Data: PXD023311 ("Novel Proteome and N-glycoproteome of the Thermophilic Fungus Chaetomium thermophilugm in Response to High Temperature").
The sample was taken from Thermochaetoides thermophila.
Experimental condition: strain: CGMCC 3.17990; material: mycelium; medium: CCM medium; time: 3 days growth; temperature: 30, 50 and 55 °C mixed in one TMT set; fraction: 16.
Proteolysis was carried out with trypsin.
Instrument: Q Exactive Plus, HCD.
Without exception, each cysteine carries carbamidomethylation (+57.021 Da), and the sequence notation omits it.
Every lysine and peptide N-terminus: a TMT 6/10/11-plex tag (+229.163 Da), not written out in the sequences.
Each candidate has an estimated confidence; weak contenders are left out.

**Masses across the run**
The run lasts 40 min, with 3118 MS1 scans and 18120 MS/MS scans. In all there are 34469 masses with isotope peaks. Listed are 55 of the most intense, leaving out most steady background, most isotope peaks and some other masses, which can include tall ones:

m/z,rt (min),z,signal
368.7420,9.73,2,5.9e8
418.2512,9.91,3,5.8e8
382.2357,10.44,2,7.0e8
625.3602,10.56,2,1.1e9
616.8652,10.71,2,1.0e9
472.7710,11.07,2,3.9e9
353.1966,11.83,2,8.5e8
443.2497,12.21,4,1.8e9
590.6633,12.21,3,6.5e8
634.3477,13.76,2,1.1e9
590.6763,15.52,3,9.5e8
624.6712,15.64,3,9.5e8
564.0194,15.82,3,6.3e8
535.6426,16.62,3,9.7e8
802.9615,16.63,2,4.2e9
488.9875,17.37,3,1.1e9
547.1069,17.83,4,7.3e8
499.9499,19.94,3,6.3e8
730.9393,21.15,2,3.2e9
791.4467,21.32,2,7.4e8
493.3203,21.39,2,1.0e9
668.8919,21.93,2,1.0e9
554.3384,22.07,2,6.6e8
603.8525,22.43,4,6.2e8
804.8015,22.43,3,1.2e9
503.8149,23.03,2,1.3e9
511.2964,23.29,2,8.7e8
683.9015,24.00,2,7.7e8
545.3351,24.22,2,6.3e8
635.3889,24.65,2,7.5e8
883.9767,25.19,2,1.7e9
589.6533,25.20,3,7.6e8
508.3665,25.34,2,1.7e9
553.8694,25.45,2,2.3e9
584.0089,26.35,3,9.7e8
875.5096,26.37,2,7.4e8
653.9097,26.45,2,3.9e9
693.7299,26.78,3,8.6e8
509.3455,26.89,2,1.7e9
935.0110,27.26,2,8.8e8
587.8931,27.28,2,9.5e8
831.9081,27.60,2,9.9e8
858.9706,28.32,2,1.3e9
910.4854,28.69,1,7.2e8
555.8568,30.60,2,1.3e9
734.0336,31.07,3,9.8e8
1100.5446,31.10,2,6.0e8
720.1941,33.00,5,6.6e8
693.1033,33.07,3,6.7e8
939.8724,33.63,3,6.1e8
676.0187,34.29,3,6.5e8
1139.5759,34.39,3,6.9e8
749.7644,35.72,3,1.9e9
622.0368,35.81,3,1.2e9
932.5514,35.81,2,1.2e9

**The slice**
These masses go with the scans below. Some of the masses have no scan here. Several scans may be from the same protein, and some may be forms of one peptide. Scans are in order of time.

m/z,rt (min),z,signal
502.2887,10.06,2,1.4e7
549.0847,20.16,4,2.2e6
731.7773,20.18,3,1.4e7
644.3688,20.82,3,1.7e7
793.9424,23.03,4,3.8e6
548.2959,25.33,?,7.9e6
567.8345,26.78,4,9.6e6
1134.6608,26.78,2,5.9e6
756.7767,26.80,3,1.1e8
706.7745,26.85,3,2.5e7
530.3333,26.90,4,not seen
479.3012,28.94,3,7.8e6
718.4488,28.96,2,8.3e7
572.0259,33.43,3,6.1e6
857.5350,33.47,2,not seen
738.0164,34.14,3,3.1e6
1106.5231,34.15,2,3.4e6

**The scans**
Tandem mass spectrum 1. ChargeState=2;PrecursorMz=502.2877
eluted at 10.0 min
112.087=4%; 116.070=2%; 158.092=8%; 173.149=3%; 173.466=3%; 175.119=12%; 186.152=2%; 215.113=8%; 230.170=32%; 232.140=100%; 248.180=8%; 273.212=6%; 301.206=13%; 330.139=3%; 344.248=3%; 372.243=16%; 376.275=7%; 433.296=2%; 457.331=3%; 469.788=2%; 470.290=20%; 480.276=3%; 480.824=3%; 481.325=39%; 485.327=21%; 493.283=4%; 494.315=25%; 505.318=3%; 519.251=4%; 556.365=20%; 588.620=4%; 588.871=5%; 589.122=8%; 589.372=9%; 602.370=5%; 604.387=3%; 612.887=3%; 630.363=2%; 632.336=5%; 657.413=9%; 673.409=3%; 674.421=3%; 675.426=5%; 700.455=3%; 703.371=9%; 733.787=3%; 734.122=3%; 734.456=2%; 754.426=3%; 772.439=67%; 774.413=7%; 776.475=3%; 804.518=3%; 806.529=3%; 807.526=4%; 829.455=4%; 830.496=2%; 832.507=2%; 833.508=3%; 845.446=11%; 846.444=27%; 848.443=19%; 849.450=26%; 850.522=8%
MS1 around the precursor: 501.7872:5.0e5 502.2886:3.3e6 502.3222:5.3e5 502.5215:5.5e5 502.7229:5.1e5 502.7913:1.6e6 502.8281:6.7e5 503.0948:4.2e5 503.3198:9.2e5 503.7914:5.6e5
Labelled peaks: y1 at 175.12, y2 at 232.14, y5 at 519.25, y6 at 632.34, y7 at 703.37, b1 at 301.21, b2 at 372.24, b3 at 485.33, b4 at 556.37, b5 at 657.41, b6 at 772.44, b7 at 829.46, y1-NH3 at 158.09, y2-NH3 at 215.11, y3-NH3 at 330.14, b6-H2O at 754.43, a1 at 273.21, a2 at 344.25, a3 at 457.33, precursor-H2O++ at 493.28, R-NH3 immonium at 112.09, tag ion at 230.17
Peptide candidates:
  AALATDGR: 99%

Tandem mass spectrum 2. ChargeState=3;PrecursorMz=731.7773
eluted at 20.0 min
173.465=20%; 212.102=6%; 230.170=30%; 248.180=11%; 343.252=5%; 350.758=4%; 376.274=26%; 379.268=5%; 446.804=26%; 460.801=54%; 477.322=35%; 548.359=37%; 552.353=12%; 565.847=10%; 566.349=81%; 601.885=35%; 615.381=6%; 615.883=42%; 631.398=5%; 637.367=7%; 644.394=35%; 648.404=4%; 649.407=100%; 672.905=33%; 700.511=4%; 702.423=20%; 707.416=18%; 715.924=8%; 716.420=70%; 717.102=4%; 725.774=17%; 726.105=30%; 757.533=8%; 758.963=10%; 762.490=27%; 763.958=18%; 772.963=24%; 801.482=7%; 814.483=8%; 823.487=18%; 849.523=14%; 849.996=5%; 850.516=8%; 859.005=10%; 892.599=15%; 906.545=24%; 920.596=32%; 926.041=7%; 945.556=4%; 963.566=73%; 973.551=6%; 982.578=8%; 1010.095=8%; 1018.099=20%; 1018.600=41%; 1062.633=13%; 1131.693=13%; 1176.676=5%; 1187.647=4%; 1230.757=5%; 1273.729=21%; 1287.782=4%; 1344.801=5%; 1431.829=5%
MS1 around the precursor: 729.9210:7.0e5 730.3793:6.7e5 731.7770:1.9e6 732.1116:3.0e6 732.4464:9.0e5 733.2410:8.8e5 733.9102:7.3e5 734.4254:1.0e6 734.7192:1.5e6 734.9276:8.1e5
Labelled peaks: y1 at 376.27, y2 at 477.32, y3 at 548.36, y4 at 649.41, y5 at 762.49, y6 at 849.52, y7 at 906.55, y8 at 963.57, y9 at 1062.63, y10 at 1176.68, y11 at 1273.73, y11++ at 637.37, y14++ at 926.04, b1 at 343.25, b2 at 700.51, b2++ at 350.76, b3 at 757.53, b3++ at 379.27, b4 at 920.60, b4++ at 460.80, b6 at 1131.69, b6++ at 566.35, b7 at 1230.76, b7++ at 615.88, b8 at 1287.78, b8++ at 644.39, b9 at 1344.80, b9++ at 672.91, b10 at 1431.83, b10++ at 716.42, b11++ at 772.96, b12++ at 823.49, b13++ at 859.01, y4-H2O at 631.40, y8-H2O at 945.56, b10-H2O++ at 707.42, b11-H2O++ at 763.96, b12-H2O++ at 814.48, b13-H2O++ at 850.00, a4 at 892.60, precursor-H2O+++ at 725.77, precursor-NH3+++ at 726.11, int(PN) at 212.10, tag ion at 230.17
Peptide candidates:
  LKGYPNVGGSITATK: 99%

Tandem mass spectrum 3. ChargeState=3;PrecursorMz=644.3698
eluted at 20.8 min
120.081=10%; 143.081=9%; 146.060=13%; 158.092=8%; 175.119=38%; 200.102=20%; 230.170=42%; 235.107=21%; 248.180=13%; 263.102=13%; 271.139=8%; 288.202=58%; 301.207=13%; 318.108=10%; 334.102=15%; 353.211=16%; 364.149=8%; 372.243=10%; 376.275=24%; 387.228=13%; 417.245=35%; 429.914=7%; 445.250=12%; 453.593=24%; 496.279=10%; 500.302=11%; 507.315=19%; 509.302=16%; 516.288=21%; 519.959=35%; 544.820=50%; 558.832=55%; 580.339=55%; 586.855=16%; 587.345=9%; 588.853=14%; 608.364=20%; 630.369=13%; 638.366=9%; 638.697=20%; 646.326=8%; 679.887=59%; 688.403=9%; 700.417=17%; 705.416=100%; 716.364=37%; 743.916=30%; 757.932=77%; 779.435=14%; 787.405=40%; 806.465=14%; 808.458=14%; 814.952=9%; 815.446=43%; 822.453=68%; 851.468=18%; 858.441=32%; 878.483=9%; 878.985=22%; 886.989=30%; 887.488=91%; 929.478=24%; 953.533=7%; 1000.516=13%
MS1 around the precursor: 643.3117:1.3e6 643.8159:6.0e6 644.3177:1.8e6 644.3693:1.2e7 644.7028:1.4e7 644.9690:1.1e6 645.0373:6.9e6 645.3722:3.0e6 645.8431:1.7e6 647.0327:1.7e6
Labelled peaks: y1 at 175.12, y2 at 288.20, y3 at 417.25, y7++ at 558.83, b1 at 301.21, b2 at 372.24, b3 at 500.30, b5 at 700.42, b6 at 815.45, b7++ at 586.86, b10++ at 757.93, b11++ at 822.45, y1-NH3 at 158.09, precursor-H2O+++ at 638.37, precursor-NH3+++ at 638.70, tag ion at 230.17
Peptide candidates:
  AAQSLDKLNDELR: 99%

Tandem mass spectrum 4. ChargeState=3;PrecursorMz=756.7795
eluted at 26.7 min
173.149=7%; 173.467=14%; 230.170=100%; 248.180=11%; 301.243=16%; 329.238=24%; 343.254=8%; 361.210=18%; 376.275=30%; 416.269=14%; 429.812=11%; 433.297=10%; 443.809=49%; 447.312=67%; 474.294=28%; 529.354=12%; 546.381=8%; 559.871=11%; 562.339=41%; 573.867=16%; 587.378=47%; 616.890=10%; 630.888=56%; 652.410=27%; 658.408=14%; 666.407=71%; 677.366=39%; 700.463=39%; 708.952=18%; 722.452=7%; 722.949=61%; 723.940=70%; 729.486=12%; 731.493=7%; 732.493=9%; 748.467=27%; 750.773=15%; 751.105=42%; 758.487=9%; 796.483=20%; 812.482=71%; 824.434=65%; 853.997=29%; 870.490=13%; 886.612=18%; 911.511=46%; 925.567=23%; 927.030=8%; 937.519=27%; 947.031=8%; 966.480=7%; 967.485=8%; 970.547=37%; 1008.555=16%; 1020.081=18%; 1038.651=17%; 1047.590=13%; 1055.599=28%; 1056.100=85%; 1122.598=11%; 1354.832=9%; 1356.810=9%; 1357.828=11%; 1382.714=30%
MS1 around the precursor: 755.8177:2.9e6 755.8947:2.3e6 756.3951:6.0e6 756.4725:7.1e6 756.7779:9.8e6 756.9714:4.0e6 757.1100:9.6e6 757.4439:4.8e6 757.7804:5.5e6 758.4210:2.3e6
Labelled peaks: y1 at 376.28, y2 at 447.31, y3 at 562.34, y4 at 677.37, y5 at 824.43, y6 at 937.52, y7 at 1008.56, y8 at 1122.60, y10 at 1382.71, y11++ at 870.49, y12++ at 927.03, y13++ at 970.55, b1 at 329.24, b2 at 416.27, b3 at 529.35, b4 at 886.61, b4++ at 443.81, b6++ at 573.87, b7++ at 630.89, b8++ at 666.41, b9++ at 722.95, b10++ at 796.48, b11++ at 854.00, b12++ at 911.51, b13++ at 947.03, a1 at 301.24, precursor-H2O+++ at 750.77, precursor-NH3+++ at 751.11, tag ion at 230.17
Peptide candidates:
  VSIKPYNALFDDAK: 99%
Likely co-fragmented peptide: MILIGPPGAGK, charge 2, m/z 756.47; its peaks: y2 at 433.30, b2 at 474.29, b3 at 587.38, y5 at 658.41, b4 at 700.46, y7 at 812.48, y8 at 925.57, y9 at 1038.65

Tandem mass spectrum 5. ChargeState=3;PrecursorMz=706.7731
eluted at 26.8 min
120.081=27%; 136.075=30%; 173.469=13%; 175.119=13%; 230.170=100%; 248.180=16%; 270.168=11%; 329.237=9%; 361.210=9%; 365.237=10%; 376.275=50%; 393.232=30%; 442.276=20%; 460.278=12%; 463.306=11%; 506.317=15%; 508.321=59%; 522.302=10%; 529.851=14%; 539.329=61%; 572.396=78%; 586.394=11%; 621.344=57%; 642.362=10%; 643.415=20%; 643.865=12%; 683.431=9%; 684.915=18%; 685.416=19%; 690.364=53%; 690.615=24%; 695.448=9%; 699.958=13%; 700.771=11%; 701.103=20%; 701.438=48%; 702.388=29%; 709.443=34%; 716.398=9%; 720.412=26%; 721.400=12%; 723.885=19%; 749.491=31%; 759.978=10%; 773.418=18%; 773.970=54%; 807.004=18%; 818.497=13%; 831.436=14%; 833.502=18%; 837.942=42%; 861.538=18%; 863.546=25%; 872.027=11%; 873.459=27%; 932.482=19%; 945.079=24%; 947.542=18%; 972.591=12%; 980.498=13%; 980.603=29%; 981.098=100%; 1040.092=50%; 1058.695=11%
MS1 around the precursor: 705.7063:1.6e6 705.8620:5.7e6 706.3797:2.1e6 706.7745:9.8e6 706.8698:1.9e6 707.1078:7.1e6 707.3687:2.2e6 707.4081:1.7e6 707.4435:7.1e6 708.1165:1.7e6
Labelled peaks: y1 at 376.28, y3 at 572.40, y4 at 701.44, y5 at 1058.70, y5++ at 529.85, y6++ at 586.39, y7++ at 643.42, y8++ at 699.96, y9++ at 749.49, y10++ at 807.00, y11++ at 863.55, b1 at 393.23, b2 at 506.32, b3 at 621.34, b4 at 720.41, b5 at 833.50, b6 at 947.54, b8++ at 709.44, b9++ at 773.97, b11++ at 872.03, y4-H2O at 683.43, a1 at 365.24, precursor-H2O+++ at 700.77, precursor-NH3+++ at 701.10, Y immonium at 136.08, tag ion at 230.17
Peptide candidates:
  YIDVINLKEPVK: 99%

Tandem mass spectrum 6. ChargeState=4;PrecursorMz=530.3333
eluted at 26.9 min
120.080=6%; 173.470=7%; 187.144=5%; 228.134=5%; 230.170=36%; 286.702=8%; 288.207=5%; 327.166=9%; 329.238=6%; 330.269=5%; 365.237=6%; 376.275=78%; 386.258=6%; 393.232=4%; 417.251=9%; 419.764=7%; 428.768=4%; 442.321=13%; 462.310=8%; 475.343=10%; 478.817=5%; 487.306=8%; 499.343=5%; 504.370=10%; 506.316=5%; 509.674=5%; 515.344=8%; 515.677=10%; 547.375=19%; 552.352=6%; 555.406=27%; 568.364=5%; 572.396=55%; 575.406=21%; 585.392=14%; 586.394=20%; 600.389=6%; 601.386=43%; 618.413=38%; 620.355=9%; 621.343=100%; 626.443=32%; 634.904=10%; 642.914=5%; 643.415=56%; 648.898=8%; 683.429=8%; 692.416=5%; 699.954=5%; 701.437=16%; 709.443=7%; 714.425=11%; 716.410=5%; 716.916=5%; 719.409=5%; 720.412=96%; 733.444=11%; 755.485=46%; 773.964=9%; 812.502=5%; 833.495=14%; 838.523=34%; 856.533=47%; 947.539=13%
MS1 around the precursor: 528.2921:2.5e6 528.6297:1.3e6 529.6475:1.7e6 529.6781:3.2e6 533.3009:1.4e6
The same neutral mass as scan 5, in a different charge state and at about the same time. The peaks in common include that scan's b8++, b9++, y1, y3, y4, y6++, y7++ and y8++.
Labelled peaks: y1 at 376.28, y2 at 475.34, y3 at 572.40, y3++ at 286.70, y4 at 701.44, y6++ at 586.39, y7++ at 643.42, y8++ at 699.95, b1 at 393.23, b2 at 506.32, b3 at 621.34, b4 at 720.41, b5 at 833.50, b6 at 947.54, b8++ at 709.44, b9++ at 773.96, y4-H2O at 683.43, y7-NH3++ at 634.90, a1 at 365.24, a4 at 692.42, int(IN) at 228.13, int(KE) at 487.31, int(NLK) at 585.39, int(LKE) at 600.39, tag ion at 230.17
Peptide candidates:
  YIDVINLKEPVK: 99%

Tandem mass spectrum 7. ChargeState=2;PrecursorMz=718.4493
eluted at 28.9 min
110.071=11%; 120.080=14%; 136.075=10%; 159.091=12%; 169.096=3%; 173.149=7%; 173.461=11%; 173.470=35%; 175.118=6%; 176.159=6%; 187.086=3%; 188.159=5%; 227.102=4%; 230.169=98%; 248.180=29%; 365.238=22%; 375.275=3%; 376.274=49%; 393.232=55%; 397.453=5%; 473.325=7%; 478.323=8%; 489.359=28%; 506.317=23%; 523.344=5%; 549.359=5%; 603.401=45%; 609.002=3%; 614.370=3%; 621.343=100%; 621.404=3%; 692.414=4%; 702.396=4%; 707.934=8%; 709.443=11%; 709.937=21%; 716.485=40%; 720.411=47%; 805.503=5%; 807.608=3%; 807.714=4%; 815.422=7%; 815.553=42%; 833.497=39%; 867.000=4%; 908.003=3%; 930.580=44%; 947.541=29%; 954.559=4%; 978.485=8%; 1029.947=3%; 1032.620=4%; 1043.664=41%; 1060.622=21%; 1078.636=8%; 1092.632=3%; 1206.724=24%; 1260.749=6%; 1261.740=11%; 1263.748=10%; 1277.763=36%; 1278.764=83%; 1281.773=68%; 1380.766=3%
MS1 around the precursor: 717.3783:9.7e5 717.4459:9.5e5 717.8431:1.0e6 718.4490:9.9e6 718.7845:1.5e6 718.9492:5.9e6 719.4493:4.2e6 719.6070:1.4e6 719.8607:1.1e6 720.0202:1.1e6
Against scan 5, the neutral mass is about 682.41 Da lighter. The peaks in common include that scan's b1, b2, b3, b4, b5, b6 and y1.
Labelled peaks: y1 at 376.27, y2 at 489.36, y3 at 603.40, y4 at 716.49, y5 at 815.55, y6 at 930.58, y7 at 1043.66, b1 at 393.23, b2 at 506.32, b3 at 621.34, b4 at 720.41, b5 at 833.50, b6 at 947.54, b7 at 1060.62, b4-H2O at 702.40, a1 at 365.24, a2 at 478.32, a4 at 692.41, a5 at 805.50, precursor-H2O++ at 709.44, precursor-NH3++ at 709.94, Y immonium at 136.08, tag ion at 230.17
Peptide candidates:
  YIDVINLK: 99%

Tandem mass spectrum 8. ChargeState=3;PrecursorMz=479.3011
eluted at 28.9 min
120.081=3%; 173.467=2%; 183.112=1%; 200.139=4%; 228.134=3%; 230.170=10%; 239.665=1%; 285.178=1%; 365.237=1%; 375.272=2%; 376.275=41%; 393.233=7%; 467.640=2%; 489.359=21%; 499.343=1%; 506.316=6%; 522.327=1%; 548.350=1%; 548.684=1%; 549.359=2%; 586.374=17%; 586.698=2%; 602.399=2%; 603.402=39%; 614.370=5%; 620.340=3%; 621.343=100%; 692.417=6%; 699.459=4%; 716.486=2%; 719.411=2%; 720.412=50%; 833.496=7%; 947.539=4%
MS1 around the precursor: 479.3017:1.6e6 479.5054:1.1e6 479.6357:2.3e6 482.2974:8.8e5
The same neutral mass as scan 7, at another charge and at about the same time. The peaks in common include scan 7's b3, b4, b5, b6, y1, y2, y3 and y4.
Labelled peaks: y1 at 376.28, y2 at 489.36, y3 at 603.40, y4 at 716.49, b1 at 393.23, b2 at 506.32, b3 at 621.34, b4 at 720.41, b5 at 833.50, b6 at 947.54, y3-NH3 at 586.37, y4-NH3 at 699.46, a1 at 365.24, a4 at 692.42, int(IN-CO) at 200.14, int(IN) at 228.13, tag ion at 230.17
Peptide candidates:
  YIDVINLK: 99%

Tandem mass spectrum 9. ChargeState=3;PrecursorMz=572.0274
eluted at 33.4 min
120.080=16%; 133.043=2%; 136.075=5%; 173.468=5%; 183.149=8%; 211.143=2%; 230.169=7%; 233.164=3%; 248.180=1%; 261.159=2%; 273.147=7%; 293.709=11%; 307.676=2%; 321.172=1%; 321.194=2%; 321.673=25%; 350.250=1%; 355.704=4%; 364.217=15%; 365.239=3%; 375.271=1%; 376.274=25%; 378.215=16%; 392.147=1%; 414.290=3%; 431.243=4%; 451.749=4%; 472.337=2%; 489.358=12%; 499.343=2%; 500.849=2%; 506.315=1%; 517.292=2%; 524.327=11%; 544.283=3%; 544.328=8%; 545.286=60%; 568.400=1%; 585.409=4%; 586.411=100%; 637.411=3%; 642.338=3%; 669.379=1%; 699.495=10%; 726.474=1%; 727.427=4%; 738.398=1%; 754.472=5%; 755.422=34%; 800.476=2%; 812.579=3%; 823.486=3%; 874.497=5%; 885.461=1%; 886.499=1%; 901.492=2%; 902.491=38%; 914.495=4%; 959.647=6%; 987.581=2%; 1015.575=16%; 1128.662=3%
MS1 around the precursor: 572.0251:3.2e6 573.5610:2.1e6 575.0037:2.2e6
Labelled peaks: y1 at 376.27, y2 at 489.36, y3 at 586.41, y3++ at 293.71, y4 at 699.50, y4++ at 350.25, y5 at 812.58, y6 at 959.65, b2 at 431.24, b3 at 545.29, b4 at 642.34, b5 at 755.42, b6 at 902.49, b7 at 1015.58, b8 at 1128.66, y3-H2O at 568.40, b5-NH3 at 738.40, b6-NH3 at 885.46, a3 at 517.29, a5 at 727.43, a6 at 874.50, a7 at 987.58, int(PI-CO) at 183.15, int(PI) at 211.14, int(IF-CO) at 233.16, int(IF) at 261.16, F immonium at 120.08, tag ion at 230.17
Peptide candidates:
  SNNPIFLLPLK: 99%

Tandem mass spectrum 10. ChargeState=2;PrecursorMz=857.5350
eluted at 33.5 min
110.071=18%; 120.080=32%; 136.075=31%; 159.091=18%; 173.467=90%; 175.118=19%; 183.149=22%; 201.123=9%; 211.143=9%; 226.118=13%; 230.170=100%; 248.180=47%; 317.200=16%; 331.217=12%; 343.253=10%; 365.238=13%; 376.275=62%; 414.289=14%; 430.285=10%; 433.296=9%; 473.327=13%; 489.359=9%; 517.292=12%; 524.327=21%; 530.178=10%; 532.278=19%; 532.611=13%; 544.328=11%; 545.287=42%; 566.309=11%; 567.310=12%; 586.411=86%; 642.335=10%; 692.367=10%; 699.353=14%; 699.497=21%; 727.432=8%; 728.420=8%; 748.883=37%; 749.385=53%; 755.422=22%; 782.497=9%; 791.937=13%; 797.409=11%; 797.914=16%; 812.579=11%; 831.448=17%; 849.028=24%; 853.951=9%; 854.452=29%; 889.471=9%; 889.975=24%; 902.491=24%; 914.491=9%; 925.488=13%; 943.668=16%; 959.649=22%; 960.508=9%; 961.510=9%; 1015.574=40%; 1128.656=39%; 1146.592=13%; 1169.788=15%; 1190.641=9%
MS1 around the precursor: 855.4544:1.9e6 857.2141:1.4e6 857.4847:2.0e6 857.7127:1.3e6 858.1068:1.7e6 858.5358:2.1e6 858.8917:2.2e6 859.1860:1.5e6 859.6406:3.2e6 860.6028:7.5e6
Same neutral mass as scan 9, at another charge and at about the same time. Shared peaks include scan 9's b7, b8, y1, y2, y3, y4, y5 and y6.
Labelled peaks: y1 at 376.28, y2 at 489.36, y3 at 586.41, y4 at 699.50, y5 at 812.58, y6 at 959.65, y8 at 1169.79, b1 at 317.20, b3 at 545.29, b4 at 642.34, b5 at 755.42, b6 at 902.49, b7 at 1015.57, b8 at 1128.66, a3 at 517.29, a5 at 727.43, precursor-NH3++ at 849.03, F immonium at 120.08, tag ion at 230.17
Peptide candidates:
  SNNPIFLLPLK: 99%

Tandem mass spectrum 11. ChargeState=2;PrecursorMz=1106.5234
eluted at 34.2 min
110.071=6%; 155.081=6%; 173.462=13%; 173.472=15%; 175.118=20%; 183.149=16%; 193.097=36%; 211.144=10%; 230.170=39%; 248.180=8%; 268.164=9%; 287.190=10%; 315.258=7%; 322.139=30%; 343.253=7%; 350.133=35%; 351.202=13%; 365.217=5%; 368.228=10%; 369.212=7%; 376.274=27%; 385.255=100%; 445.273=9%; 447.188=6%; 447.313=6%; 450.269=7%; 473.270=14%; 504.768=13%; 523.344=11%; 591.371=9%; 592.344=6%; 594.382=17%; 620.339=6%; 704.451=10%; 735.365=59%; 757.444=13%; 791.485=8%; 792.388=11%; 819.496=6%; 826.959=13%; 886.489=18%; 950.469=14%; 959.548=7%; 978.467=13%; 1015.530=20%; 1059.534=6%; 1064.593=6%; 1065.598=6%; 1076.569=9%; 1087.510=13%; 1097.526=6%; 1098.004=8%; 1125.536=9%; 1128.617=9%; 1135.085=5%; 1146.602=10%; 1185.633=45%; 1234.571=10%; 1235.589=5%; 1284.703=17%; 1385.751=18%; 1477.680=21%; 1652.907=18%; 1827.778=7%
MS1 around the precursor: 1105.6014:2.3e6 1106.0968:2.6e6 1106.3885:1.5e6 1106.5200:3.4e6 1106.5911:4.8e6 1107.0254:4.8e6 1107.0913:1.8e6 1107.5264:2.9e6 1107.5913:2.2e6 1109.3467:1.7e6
Labelled peaks: y1 at 175.12, y3 at 385.26, y11 at 1087.51, y12 at 1234.57, y14 at 1477.68, b1 at 287.19, b2 at 473.27, b3 at 620.34, b4 at 735.37, b5 at 792.39, b6 at 978.47, b7 at 1125.54, b15 at 1827.78, y3-NH3 at 368.23, a2 at 445.27, a3 at 592.34, a6 at 950.47, precursor-H2O++ at 1097.53, precursor-NH3++ at 1098.00, tag ion at 230.17
Peptide candidates:
  GWFDGWFGGSNANSDPLR: 99%
Likely co-fragmented peptide: ITFLSWSPDDAGIMAK, charge 2, m/z 1105.60; its peaks: y1 at 376.27, y2 at 447.31, b3 at 591.37, b4 at 704.45, b5 at 791.49, y6 at 819.50, b7 at 1064.59, y9 at 1146.60

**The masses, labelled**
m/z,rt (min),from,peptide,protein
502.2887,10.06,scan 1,AALATDGR,Probable Xaa-Pro aminopeptidase P (G0S4E0)
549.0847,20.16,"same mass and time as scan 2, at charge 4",LKGYPNVGGSITATK,GLE2
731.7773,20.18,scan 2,LKGYPNVGGSITATK,GLE2
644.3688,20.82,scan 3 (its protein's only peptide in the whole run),AAQSLDKLNDELR,Protein transport protein SEC22 (G0S7I4) (rests on one peptide)
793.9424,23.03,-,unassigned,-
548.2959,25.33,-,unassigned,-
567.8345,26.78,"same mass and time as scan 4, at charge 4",VSIKPYNALFDDAK,Probable Xaa-Pro aminopeptidase P (G0S4E0)
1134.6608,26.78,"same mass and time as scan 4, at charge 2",VSIKPYNALFDDAK,Probable Xaa-Pro aminopeptidase P (G0S4E0)
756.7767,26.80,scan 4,VSIKPYNALFDDAK,Probable Xaa-Pro aminopeptidase P (G0S4E0)
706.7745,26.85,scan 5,YIDVINLKEPVK,GLE2
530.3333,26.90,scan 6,YIDVINLKEPVK,GLE2
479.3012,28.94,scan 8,YIDVINLK,GLE2
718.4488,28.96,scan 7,YIDVINLK,GLE2
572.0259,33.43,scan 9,SNNPIFLLPLK,Probable Xaa-Pro aminopeptidase P (G0S4E0)
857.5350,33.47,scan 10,SNNPIFLLPLK,Probable Xaa-Pro aminopeptidase P (G0S4E0)
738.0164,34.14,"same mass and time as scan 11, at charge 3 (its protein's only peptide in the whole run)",GWFDGWFGGSNANSDPLR,Autophagy-related protein 6 (G0SBT1) (rests on one peptide)
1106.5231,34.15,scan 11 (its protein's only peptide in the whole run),GWFDGWFGGSNANSDPLR,Autophagy-related protein 6 (G0SBT1) (rests on one peptide)

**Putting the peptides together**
- Scans 1, 4, 9 and 10: 3 peptides of Probable Xaa-Pro aminopeptidase P (CTHT_0022480, G0S4E0, Chaetomium thermophilum). These scans cover residues 164-171, 258-268 and 351-364 of its 714 residues.
- Scans 2, 5, 6, 7 and 8: 3 peptides of mRNA export factor GLE2 (GLE2, G0SEA3, Chaetomium thermophilum). These scans cover residues 183-194 and 293-307 of its 357 residues.